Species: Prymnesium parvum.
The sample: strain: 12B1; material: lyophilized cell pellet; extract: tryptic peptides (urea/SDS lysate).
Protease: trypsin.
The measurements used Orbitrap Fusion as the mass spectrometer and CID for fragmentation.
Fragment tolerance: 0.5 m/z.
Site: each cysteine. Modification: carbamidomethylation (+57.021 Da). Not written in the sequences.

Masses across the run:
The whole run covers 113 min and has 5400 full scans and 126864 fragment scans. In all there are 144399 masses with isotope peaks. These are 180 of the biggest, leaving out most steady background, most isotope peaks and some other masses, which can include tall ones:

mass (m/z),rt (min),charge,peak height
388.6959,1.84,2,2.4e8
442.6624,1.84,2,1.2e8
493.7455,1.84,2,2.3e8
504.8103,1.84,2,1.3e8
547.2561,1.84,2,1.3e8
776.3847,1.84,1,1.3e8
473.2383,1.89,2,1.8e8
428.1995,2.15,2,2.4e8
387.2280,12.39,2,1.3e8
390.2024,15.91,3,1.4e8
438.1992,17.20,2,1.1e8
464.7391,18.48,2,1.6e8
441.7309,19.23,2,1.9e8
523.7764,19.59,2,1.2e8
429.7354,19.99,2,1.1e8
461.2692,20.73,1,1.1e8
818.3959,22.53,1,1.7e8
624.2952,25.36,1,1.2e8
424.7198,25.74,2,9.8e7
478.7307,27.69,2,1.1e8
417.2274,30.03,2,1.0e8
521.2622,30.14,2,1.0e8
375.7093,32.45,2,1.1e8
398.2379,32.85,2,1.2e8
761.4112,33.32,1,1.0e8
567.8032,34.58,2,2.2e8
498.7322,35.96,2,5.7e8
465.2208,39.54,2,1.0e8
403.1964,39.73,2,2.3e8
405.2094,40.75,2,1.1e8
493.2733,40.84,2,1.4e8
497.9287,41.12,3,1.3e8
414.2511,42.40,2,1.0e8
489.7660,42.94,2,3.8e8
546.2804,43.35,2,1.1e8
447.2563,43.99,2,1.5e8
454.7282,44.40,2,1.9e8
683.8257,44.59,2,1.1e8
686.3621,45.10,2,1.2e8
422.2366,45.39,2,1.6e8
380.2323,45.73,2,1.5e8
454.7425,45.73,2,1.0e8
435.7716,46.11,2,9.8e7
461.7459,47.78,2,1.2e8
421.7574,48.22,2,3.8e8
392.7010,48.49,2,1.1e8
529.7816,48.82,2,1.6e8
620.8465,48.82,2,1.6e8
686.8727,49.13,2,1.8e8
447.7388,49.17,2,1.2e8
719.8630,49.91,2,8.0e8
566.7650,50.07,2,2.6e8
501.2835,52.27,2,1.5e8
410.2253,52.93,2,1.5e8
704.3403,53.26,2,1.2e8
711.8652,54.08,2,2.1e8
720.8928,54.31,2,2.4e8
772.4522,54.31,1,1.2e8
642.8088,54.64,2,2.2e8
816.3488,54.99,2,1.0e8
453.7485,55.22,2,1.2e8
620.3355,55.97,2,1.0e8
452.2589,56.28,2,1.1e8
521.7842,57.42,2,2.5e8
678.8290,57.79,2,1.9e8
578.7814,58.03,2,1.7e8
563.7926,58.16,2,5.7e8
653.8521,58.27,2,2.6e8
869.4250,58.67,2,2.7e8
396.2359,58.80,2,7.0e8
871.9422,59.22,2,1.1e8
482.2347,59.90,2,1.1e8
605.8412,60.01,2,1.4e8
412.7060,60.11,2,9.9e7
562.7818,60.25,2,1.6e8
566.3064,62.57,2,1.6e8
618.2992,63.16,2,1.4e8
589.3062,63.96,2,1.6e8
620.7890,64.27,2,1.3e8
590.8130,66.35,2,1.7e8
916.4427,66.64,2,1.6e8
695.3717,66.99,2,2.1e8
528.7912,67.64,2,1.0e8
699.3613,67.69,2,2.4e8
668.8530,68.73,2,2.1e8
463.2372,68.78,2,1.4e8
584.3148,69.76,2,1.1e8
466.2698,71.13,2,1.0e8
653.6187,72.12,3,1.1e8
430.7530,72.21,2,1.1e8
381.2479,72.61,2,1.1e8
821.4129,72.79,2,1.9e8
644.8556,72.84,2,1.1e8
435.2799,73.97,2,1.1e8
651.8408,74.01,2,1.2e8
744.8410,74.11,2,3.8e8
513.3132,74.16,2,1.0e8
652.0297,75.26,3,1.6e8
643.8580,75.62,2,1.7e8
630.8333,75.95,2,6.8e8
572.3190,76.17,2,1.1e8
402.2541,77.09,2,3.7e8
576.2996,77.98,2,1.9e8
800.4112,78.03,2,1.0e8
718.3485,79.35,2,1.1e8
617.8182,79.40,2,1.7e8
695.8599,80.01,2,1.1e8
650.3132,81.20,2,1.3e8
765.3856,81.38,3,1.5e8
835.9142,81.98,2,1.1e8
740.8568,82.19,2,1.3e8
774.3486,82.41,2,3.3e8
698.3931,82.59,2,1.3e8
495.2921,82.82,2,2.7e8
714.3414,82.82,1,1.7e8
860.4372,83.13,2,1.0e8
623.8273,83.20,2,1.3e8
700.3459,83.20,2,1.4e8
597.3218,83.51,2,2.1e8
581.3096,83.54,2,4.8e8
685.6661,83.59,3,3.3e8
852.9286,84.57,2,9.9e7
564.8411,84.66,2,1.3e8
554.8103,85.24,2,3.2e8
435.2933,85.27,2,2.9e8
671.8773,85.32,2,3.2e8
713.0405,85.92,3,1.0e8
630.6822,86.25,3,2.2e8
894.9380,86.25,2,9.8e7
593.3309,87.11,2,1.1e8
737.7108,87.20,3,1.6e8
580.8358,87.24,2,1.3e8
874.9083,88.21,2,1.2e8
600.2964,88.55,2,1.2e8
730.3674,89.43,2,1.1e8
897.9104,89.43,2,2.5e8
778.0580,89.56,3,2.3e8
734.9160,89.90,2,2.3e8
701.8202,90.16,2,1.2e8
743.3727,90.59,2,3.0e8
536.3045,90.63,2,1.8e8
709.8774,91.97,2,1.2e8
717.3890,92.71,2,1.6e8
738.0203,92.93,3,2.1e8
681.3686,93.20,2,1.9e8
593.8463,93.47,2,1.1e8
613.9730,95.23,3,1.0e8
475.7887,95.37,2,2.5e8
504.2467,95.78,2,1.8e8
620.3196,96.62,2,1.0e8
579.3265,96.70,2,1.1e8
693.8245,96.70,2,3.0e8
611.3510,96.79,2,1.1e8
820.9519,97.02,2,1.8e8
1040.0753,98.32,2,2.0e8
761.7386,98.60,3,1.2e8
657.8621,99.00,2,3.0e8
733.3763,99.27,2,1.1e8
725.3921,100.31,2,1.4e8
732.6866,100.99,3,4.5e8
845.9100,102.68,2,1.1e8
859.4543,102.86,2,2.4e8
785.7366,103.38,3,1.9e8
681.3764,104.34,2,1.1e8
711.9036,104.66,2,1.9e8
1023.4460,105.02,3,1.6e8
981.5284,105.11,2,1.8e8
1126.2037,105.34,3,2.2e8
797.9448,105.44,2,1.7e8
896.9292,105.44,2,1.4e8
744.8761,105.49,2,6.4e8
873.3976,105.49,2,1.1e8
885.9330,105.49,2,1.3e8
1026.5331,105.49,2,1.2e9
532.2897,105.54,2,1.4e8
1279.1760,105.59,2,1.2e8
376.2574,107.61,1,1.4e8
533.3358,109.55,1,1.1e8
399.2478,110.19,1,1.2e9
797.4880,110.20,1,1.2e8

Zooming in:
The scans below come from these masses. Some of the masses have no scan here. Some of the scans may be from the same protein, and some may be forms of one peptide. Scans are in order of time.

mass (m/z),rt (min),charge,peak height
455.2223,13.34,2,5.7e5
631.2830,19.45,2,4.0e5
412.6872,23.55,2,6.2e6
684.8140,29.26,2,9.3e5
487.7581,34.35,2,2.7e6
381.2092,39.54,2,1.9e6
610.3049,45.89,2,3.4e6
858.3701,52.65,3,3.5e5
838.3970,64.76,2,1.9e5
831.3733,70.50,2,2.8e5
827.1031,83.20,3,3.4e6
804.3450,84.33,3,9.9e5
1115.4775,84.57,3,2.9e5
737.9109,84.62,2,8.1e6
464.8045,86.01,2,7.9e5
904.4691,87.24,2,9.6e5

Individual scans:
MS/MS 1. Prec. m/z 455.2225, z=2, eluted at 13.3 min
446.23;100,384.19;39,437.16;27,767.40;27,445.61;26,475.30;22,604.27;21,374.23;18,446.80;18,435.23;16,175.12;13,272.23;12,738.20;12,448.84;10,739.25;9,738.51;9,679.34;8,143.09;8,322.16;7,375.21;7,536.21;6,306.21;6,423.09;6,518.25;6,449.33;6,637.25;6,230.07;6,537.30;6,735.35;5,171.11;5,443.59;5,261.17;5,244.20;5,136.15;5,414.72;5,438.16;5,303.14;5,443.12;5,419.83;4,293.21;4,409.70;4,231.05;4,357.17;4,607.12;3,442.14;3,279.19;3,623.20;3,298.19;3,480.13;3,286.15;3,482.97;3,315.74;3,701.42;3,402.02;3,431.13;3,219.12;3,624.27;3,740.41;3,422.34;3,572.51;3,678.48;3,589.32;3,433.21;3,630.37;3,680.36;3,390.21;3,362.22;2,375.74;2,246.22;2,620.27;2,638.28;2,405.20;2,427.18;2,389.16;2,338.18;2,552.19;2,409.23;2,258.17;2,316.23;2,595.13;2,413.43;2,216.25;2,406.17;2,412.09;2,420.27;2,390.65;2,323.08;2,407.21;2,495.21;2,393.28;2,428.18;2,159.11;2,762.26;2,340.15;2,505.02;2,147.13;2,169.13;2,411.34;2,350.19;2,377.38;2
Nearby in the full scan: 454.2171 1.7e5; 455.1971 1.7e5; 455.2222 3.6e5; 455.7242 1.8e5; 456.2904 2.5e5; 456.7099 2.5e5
Best match: AAYETAQR
Chance of being right: 0.99
From: Uncharacterized protein (AB1Y20_011252, A0AB34IMC6)
Peak identities: immonium Y at 136.15; b2 at 143.09; y1 at 175.12; y2-NH3 at 286.15; y2 at 303.14; b3 at 306.21; y3-NH3 at 357.17; y3 at 374.23; y6(2+) at 384.19; b4 at 435.23; precursor-H2O(2+) at 446.23; y4 at 475.30; b5-H2O at 518.25; b5 at 536.21; b6-H2O at 589.32; y5 at 604.27; b7 at 735.35; y6 at 767.40

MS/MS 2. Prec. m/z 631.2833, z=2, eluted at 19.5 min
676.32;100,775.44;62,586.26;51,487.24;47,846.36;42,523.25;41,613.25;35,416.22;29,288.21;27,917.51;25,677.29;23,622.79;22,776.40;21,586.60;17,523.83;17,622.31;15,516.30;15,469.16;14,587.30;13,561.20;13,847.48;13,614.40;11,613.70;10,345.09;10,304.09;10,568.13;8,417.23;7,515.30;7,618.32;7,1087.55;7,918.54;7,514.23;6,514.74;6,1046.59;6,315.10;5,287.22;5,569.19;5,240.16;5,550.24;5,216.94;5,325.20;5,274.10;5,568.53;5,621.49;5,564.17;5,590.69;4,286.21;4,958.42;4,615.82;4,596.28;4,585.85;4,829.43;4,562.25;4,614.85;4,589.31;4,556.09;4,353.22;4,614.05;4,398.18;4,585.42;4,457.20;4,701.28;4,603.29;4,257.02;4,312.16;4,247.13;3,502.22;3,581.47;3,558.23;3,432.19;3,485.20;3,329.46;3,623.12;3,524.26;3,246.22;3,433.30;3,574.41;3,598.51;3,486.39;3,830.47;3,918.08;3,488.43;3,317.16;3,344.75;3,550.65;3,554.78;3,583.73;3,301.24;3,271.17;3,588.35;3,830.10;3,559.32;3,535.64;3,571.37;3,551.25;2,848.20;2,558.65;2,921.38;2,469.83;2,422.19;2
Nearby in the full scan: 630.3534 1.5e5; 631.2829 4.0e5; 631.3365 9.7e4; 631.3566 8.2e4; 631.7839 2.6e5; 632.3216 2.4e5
Best match: SEQAAVDEQER
Chance of being right: 0.99
From: Uncharacterized protein (AB1Y20_011252, A0AB34IMC6)
Peak identities: y2-H2O at 286.21; y2 at 304.09; a3 at 317.16; b3 at 345.09; b4-H2O at 398.18; b4 at 416.22; b4 13C at 417.23; y3 at 432.19; b5-H2O at 469.16; b5 at 487.24; b5 13C at 488.43; y9(2+) at 523.25; y4 at 561.20; y4 13C at 562.25; b6-H2O at 568.13; b6 at 586.26; precursor-H2O(2+) at 622.31; y5 at 676.32; y5 13C at 677.29; b7 at 701.28; y6 at 775.44; y6 13C at 776.40; y7-NH3 at 829.43; y7 at 846.36; y7 13C at 847.48; y8 at 917.51; b9 at 958.42; b10 at 1087.55

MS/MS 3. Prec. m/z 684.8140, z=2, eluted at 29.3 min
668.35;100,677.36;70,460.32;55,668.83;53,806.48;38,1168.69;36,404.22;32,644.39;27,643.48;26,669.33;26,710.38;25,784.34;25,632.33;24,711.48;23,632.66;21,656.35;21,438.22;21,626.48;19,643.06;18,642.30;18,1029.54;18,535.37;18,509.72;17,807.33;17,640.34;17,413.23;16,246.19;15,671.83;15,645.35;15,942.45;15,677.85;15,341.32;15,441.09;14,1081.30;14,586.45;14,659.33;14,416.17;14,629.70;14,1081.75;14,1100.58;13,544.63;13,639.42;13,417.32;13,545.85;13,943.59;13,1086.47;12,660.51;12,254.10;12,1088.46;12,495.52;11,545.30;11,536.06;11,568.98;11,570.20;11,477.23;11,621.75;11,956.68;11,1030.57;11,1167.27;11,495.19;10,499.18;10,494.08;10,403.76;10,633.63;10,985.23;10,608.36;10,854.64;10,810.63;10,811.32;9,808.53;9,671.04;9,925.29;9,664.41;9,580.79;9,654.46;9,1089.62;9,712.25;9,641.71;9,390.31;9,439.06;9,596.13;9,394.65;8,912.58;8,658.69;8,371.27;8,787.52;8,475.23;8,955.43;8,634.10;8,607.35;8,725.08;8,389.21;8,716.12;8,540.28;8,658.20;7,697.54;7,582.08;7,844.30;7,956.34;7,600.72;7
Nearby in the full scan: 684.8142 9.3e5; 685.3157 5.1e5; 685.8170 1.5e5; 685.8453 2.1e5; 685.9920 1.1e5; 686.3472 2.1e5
Best match: none found

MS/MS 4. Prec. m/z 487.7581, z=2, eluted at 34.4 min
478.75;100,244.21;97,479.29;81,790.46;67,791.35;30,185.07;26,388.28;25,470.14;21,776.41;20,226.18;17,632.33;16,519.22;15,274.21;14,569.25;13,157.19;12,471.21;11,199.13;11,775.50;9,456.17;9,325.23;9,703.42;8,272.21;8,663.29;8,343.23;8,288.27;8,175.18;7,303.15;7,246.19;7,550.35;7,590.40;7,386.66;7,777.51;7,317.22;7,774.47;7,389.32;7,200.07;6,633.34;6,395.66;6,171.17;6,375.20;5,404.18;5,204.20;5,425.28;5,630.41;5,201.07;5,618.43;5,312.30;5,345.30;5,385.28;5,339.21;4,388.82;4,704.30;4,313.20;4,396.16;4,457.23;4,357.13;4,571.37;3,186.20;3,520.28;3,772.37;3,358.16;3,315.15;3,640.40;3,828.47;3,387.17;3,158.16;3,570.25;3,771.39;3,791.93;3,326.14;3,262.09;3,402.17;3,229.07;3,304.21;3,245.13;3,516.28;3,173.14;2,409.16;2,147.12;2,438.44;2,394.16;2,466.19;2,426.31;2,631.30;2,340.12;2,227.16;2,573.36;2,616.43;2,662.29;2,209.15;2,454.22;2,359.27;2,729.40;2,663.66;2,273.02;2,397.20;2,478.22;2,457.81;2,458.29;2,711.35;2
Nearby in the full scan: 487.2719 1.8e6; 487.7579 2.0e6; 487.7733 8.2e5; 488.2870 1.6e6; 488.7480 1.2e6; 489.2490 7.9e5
Best match: LASALDAEGK
Chance of being right: 0.99
From: protochlorophyllide reductase (AB1Y20_004743, A0AB34IZP1)
Peak identities: y1 at 147.12; a2 at 157.19; b2 at 185.07; y2 at 204.20; a3 at 244.21; b3 at 272.21; b4-H2O at 325.23; b4 at 343.23; y4 at 404.18; b5 at 456.17; b5 13C at 457.23; precursor-H2O(2+) at 478.75; y5 at 519.22; y5 13C at 520.28; b6 at 571.37; y6 at 632.33; y6 13C at 633.34; y7 at 703.42; y7 13C at 704.30; b8 at 771.39; y8-H2O at 772.37; y8 at 790.46; y8 13C at 791.35; b9 at 828.47

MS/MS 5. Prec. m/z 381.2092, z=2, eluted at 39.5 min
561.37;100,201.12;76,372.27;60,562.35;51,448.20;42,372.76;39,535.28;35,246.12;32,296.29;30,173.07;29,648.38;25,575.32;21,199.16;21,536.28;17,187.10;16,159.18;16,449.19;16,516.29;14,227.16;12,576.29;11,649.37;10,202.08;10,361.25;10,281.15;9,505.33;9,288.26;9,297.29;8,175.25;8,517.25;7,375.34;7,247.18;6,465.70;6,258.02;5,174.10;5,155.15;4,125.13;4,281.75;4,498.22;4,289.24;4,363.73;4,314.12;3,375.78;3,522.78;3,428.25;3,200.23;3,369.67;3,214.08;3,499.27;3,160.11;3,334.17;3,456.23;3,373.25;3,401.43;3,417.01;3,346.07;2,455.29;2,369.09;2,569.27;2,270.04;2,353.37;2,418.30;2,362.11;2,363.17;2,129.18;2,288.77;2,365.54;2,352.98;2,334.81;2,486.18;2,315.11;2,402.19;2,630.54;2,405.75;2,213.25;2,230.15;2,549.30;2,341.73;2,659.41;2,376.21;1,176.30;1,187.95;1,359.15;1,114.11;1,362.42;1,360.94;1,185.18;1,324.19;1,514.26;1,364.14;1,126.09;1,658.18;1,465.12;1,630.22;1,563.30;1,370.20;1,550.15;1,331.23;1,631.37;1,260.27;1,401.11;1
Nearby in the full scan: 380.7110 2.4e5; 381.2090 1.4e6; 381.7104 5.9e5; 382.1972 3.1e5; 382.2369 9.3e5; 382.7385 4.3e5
Best match: LSLSDAR
Chance of being right: 0.99
From: protochlorophyllide reductase (AB1Y20_004743, A0AB34IZP1)
Peak identities: a2 at 173.07; y1 at 175.25; b2 at 201.12; y2 at 246.12; y5(2+) at 281.15; b3-H2O at 296.29; y3 at 361.25; y3 13C at 362.11; precursor-H2O(2+) at 372.27; y4 at 448.20; y4 13C at 449.19; b5-H2O at 498.22; b5 at 516.29; y5 at 561.37; b6-H2O at 569.27; y6 at 648.38; y6 13C at 649.37

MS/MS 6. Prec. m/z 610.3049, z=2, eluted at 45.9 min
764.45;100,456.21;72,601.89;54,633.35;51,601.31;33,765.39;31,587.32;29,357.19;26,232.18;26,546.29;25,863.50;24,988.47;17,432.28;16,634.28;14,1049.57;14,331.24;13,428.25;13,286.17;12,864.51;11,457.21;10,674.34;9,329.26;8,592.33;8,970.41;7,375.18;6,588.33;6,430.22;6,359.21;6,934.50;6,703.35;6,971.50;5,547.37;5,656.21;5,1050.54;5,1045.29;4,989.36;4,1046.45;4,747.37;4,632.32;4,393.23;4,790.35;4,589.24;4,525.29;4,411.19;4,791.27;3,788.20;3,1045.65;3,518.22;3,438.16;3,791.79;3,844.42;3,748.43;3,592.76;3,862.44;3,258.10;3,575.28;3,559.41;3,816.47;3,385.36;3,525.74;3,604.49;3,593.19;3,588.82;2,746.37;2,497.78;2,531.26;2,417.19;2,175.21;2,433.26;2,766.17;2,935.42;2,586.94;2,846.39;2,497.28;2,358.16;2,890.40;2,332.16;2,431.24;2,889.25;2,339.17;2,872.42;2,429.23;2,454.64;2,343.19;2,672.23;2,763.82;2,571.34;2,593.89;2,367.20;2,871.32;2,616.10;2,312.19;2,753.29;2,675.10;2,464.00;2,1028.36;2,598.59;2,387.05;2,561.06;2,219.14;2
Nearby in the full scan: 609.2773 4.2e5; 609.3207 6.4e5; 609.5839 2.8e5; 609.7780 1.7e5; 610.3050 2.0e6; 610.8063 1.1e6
Best match: VADAVMSNTVGR
Chance of being right: 0.99
From: protochlorophyllide reductase (AB1Y20_004743, A0AB34IZP1)
Peak identities: y1 at 175.21; y2 at 232.18; a3 at 258.10; b3 at 286.17; a4 at 329.26; y3 at 331.24; b4 at 357.19; b4 13C at 358.16; a5 at 428.25; y4 at 432.28; y4 13C at 433.26; b5 at 456.21; b5 13C at 457.21; y10(2+) at 525.29; y5 at 546.29; y5 13C at 547.37; b6 at 587.32; b6 13C at 588.33; precursor-H2O(2+) at 601.31; y6 at 633.35; y6 13C at 634.28; b7 at 674.34; y7-H2O at 746.37; y7-NH3 at 747.37; y7 at 764.45; y7 13C at 765.39; y8 at 863.50; y8 13C at 864.51; y9 at 934.50; y9 13C at 935.42; b10-H2O at 970.41; b10 at 988.47; b10 13C at 989.36; b11 at 1045.65; y10 at 1049.57; y10 13C at 1050.54

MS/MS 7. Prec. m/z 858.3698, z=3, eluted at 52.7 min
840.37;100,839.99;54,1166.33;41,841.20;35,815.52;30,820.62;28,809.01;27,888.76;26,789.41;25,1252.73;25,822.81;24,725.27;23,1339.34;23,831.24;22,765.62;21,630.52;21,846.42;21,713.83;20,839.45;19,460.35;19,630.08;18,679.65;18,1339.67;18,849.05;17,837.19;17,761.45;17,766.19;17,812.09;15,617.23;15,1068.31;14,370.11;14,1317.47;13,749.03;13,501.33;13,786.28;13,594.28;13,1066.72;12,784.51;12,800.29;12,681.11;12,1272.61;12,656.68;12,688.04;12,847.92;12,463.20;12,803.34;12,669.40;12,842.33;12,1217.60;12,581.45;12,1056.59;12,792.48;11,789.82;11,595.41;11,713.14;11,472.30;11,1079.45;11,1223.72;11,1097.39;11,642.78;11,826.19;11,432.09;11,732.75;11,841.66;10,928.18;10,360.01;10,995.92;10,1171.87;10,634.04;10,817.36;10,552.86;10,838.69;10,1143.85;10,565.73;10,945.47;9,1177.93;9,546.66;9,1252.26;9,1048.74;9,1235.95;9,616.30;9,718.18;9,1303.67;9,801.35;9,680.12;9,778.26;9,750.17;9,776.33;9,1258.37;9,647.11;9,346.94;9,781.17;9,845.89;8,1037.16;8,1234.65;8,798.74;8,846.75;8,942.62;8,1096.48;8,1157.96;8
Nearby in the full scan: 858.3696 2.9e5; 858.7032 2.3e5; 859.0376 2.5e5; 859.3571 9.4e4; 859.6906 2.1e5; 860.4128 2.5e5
Best match: unidentified

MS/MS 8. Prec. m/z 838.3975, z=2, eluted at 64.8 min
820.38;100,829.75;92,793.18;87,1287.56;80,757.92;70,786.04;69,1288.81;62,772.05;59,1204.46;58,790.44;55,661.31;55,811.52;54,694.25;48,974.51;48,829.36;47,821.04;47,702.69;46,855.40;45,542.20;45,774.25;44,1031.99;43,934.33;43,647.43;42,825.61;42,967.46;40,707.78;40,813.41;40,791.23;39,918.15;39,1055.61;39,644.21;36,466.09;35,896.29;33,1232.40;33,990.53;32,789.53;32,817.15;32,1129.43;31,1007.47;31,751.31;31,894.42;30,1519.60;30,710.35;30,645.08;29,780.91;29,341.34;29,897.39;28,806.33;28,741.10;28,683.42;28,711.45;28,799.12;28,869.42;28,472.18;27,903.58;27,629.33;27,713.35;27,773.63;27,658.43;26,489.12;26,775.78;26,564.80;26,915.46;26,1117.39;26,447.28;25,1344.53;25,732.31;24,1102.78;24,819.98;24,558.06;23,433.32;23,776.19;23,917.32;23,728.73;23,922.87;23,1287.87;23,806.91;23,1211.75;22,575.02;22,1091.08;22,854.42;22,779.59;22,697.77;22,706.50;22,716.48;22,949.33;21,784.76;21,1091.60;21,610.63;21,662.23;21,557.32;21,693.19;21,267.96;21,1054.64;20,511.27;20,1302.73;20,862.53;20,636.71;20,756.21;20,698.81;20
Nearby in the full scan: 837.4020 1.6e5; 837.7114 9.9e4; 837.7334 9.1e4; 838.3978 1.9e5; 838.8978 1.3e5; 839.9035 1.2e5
Best match: IAM[+15.9949]LEQAEAEEAAGAR
Chance of being right: 0.25
From: Uncharacterized protein (AB1Y20_011252, A0AB34IMC6), if the peptide is right
Peak identities: y6-NH3 or b5-NH3 at 557.32; y8 at 774.25; precursor-H2O(2+) at 829.75; y9 at 903.58; y10 at 974.51; y11 or b10 at 1102.78; b12 at 1302.73; y13 at 1344.53

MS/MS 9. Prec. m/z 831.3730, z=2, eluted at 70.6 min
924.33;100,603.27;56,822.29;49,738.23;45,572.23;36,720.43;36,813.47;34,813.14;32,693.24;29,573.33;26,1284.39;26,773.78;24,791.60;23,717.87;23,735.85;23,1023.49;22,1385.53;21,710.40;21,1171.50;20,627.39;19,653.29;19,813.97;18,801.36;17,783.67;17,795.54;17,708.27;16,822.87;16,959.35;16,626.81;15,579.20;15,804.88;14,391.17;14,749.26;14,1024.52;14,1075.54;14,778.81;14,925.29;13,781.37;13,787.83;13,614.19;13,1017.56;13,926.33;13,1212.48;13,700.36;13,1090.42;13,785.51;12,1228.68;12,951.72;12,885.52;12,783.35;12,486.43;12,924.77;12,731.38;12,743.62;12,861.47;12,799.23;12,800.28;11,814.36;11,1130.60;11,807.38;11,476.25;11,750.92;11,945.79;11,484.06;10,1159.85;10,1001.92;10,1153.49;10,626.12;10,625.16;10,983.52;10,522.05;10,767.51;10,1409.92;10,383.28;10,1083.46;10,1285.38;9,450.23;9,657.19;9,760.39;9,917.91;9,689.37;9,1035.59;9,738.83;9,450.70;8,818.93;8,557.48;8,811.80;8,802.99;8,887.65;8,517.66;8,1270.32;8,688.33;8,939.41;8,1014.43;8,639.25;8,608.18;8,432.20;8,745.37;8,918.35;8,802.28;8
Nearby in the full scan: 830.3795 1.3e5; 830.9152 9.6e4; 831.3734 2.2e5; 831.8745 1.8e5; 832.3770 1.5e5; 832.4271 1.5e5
Best match: YITGGFVSEEEAGM[+15.9949]R
Chance of being right: 0.99
From: protochlorophyllide reductase (AB1Y20_004743, A0AB34IZP1)
Peak identities: y4-H2O at 432.20; y4 at 450.23; y5 at 579.20; b6 at 639.25; y6 at 708.27; b7-H2O at 720.43; b7 at 738.23; b8-H2O at 807.38; precursor-H2O(2+) at 822.29; y8 at 924.33; y9 at 1023.49; y9 13C at 1024.52; b10 at 1083.46; b11 at 1212.48; y12 at 1284.39; y12 13C at 1285.38; y13 at 1385.53

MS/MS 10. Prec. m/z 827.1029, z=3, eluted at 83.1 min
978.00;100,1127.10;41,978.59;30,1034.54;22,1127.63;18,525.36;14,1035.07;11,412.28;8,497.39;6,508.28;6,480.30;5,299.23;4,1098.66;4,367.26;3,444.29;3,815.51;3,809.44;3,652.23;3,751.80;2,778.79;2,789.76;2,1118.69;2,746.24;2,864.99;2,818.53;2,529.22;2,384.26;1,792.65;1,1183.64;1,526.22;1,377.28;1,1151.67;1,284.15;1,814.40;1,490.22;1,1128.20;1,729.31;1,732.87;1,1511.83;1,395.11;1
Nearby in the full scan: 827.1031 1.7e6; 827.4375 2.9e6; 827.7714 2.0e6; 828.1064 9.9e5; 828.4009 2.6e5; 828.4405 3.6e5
Best match: LLGQLPETAVSGSYYEQAKPTVK
Chance of being right: 0.90
From: protochlorophyllide reductase (AB1Y20_004743, A0AB34IZP1)
Peak identities: b4 at 412.28; y4 at 444.29; a5 at 497.39; b5-NH3 at 508.28; b5 at 525.36; b5 13C at 526.22; y21(3+) at 751.80; y14(2+) at 778.79; y22(3+) at 789.76; y18(2+) at 978.00; y19(2+) at 1034.54; y20(2+) at 1098.66; y21(2+) at 1127.10

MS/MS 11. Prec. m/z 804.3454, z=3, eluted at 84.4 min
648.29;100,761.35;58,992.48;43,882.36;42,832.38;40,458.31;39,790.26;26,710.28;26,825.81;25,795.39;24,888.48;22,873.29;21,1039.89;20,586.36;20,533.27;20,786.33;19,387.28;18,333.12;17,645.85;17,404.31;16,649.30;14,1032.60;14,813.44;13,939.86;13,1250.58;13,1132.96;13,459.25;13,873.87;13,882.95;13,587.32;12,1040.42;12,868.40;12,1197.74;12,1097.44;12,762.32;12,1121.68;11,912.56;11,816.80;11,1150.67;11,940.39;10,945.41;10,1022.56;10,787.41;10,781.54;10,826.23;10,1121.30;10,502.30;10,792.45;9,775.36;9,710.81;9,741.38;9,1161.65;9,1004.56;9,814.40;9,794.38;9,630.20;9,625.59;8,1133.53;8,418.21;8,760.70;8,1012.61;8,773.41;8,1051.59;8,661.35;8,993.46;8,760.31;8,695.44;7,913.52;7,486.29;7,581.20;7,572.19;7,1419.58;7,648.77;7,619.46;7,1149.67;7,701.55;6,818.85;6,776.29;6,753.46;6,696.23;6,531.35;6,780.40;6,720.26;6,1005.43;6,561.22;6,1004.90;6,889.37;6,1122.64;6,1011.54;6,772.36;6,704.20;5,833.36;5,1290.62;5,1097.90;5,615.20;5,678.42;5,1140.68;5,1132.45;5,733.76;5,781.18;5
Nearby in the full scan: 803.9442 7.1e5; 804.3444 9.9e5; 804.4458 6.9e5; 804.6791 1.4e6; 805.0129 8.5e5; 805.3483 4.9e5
Best match: SRLEECLGSEEECAIDEADAK
Chance of being right: 0.99
From: protochlorophyllide reductase (AB1Y20_004743, A0AB34IZP1)
Peak identities: y3 at 333.12; y4 at 404.31; a4 at 458.31; b4 at 486.29; y5 at 533.27; y10(2+) at 561.22; b10(2+) at 581.20; b5 at 615.20; b11(2+) at 645.85; y6 at 648.29; b12(2+) at 710.28; y13(2+) at 733.76; y7 at 761.35; b6 at 775.36; b13-H2O(2+) at 781.54; b13(2+) at 790.26; y15(2+) at 818.85; b14(2+) at 825.81; y8 at 832.38; y8 13C at 833.36; b15(2+) at 882.36; b7 at 888.48; b7 13C at 889.37; b16(2+) at 939.86; b8 at 945.41; y9 at 992.48; y9 13C at 993.46; b17(2+) at 1004.56; b9 at 1032.60; b18(2+) at 1039.89; b19(2+) at 1097.44; b20(2+) at 1132.96; b10 at 1161.65; y11 at 1250.58; b11 at 1290.62; b12 at 1419.58

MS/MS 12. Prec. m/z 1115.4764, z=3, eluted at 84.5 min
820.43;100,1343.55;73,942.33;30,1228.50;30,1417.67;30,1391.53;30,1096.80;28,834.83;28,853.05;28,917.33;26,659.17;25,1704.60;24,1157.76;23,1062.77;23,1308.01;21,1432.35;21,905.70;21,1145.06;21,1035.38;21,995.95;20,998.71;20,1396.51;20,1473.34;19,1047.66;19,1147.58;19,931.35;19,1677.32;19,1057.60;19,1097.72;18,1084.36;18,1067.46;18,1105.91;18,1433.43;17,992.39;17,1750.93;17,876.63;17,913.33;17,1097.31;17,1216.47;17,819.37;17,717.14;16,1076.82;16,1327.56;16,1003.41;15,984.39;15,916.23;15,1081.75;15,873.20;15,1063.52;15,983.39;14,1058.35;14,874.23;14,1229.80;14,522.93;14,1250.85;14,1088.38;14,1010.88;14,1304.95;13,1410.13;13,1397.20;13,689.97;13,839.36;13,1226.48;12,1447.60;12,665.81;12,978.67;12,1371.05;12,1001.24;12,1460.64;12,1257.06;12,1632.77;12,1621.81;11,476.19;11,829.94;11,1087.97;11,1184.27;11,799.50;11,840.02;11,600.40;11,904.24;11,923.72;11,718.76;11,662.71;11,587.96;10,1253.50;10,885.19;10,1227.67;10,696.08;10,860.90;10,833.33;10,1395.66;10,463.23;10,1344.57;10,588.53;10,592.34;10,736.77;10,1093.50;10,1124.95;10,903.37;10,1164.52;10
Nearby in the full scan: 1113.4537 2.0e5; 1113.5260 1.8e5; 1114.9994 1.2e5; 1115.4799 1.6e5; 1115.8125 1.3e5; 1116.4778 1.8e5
Best match: LGLDMQANEEEDDDEPQTHNVSEQEAMLR selected as M+1
Chance of being right: 0.90
From: Uncharacterized protein (AB1Y20_011252, A0AB34IMC6)
Peak identities: y14(2+) at 820.43; b15(2+) at 853.05; y15(2+) at 885.19; y16(2+) at 942.33; y18(2+) at 1057.60; b19(2+) or b10-NH3 at 1084.36; y22(2+) at 1308.01; b12-H2O at 1327.56; y23(2+) at 1343.55; b13 at 1460.64; y25(2+) at 1473.34; b15 at 1704.60

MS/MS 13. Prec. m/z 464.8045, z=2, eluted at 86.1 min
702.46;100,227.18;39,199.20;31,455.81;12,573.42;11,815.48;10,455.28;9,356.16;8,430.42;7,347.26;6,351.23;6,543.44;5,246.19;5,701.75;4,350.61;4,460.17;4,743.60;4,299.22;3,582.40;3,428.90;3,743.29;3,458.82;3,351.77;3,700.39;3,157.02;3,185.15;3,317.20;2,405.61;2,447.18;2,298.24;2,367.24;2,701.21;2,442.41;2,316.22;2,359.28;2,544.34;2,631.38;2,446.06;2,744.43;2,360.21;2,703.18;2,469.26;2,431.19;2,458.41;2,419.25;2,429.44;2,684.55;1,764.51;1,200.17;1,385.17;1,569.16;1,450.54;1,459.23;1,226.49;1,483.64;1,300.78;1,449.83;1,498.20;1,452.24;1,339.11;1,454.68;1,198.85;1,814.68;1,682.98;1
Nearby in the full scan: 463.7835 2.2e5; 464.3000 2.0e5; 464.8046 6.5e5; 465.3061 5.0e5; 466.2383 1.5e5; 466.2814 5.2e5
Best match: LLELITVK
Chance of being right: 0.99
From: Uncharacterized protein (AB1Y20_011252, A0AB34IMC6)
Peak identities: a2 at 199.20; b2 at 227.18; y2 at 246.19; y3 at 347.26; b3 at 356.16; precursor-H2O(2+) at 455.81; y5 at 573.42; b5 at 582.40; y6 at 702.46; y7 at 815.48

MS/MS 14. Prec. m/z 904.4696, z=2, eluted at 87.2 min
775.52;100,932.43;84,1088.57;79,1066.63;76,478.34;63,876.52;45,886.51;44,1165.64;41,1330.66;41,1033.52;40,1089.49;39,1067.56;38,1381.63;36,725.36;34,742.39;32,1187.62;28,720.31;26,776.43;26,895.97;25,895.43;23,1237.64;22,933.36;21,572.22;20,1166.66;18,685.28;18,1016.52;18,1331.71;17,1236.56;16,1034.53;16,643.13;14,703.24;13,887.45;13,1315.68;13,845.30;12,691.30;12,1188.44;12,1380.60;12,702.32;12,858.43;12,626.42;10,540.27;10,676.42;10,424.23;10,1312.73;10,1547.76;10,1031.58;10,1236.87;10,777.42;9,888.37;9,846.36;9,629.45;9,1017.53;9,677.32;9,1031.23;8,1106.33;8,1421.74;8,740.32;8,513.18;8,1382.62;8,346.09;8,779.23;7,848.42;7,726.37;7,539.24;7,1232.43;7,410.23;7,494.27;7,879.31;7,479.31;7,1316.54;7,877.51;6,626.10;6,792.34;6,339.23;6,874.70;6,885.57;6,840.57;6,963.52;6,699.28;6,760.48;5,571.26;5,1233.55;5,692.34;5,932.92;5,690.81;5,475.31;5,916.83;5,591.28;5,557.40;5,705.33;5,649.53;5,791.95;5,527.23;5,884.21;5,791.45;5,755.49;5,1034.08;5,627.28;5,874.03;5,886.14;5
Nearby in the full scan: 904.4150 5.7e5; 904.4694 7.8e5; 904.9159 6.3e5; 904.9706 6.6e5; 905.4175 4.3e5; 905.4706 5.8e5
Best match: LLCNAAVYQPSLPYAK
Chance of being right: 0.99
From: protochlorophyllide reductase (AB1Y20_004743, A0AB34IZP1)
Peak identities: y4 at 478.34; y4 13C at 479.31; b5 at 572.22; y5 at 591.28; b6-NH3 at 626.42; b6-NH3 13C at 627.28; b7-NH3 at 725.36; b7-NH3 13C at 726.37; b7 at 742.39; y7 at 775.52; y7 13C at 776.43; y14(2+) at 791.45; y8-H2O at 885.57; y8-NH3 at 886.51; precursor-H2O(2+) at 895.43; b9-NH3 at 1016.52; b9-NH3 13C at 1017.53; b9 at 1033.52; y9 at 1066.63; y9 13C at 1067.56; y10 at 1165.64; y10 13C at 1166.66; y11 at 1236.56; b12-H2O at 1312.73; b12 at 1330.66; b12 13C at 1331.71; y13 at 1421.74

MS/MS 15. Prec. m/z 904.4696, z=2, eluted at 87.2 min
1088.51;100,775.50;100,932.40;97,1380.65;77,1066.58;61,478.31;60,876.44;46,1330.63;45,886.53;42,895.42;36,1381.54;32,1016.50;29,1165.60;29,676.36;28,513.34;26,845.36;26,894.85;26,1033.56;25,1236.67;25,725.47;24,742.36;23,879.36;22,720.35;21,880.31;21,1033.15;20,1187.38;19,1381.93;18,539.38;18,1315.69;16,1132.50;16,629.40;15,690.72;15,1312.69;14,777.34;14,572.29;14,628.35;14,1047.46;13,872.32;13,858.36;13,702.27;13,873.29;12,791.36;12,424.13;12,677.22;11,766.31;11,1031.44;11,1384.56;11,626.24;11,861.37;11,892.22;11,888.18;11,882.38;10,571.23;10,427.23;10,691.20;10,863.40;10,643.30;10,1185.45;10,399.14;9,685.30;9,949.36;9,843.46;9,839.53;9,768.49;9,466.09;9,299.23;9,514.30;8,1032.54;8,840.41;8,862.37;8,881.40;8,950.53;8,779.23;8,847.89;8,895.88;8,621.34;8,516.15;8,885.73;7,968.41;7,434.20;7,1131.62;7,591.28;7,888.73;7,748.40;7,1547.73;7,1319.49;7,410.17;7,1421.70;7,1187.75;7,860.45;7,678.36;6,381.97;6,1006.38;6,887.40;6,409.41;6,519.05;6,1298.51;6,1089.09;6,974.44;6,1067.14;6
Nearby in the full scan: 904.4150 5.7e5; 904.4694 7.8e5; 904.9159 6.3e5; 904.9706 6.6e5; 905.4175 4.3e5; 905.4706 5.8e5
The same precursor as scan 14 and at about the same time. Shared peaks include scan 14's y4, y5, y7, y9, y10, y11, y13 and y14(2+).
Best match: LLCNAAVYQPSLPYAK
Chance of being right: 0.99
From: protochlorophyllide reductase (AB1Y20_004743, A0AB34IZP1)
Peak identities: y4 at 478.31; b5 at 572.29; y5 at 591.28; b6-NH3 at 626.24; b6 at 643.30; y6 at 678.36; b7 at 742.36; y7 at 775.50; y14(2+) at 791.36; y15(2+) at 847.89; precursor-H2O(2+) at 895.42; b9-NH3 at 1016.50; b9 at 1033.56; y9 at 1066.58; y10 at 1165.60; y11 at 1236.67; b12-H2O at 1312.69; b12 at 1330.63; y13 at 1421.70

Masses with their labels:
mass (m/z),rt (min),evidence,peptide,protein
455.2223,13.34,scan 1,AAYETAQR,Uncharacterized protein (A0AB34IMC6)
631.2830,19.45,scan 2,SEQAAVDEQER,Uncharacterized protein (A0AB34IMC6)
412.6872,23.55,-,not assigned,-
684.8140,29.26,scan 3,not assigned,-
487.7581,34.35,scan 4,LASALDAEGK,protochlorophyllide reductase (A0AB34IZP1)
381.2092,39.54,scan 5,LSLSDAR,protochlorophyllide reductase (A0AB34IZP1)
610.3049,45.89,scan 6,VADAVMSNTVGR,protochlorophyllide reductase (A0AB34IZP1)
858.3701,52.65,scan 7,not assigned,-
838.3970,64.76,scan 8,IAM[+15.9949]LEQAEAEEAAGAR (only a guess),"Uncharacterized protein (A0AB34IMC6), if the peptide is right"
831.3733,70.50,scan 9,YITGGFVSEEEAGM[+15.9949]R,protochlorophyllide reductase (A0AB34IZP1)
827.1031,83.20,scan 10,LLGQLPETAVSGSYYEQAKPTVK,protochlorophyllide reductase (A0AB34IZP1)
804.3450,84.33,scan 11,SRLEECLGSEEECAIDEADAK,protochlorophyllide reductase (A0AB34IZP1)
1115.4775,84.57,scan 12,LGLDMQANEEEDDDEPQTHNVSEQEAMLR selected as M+1,Uncharacterized protein (A0AB34IMC6)
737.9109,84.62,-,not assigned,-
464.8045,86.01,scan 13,LLELITVK,Uncharacterized protein (A0AB34IMC6)
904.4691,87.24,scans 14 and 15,LLCNAAVYQPSLPYAK,protochlorophyllide reductase (A0AB34IZP1)

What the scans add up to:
- Scans 1, 2, 12 and 13: 4 peptides of Uncharacterized protein (AB1Y20_011252, A0AB34IMC6). These scans cover residues 291-301, 357-364, 414-442 and 454-461 of its 599 residues. Scan 8 may belong here too.
- Scans 4, 5, 6, 9, 10, 11, 14 and 15: 7 peptides of protochlorophyllide reductase (AB1Y20_004743, A0AB34IZP1). These scans cover residues 129-144, 289-303, 437-448, 457-479 and 513-550 of its 556 residues.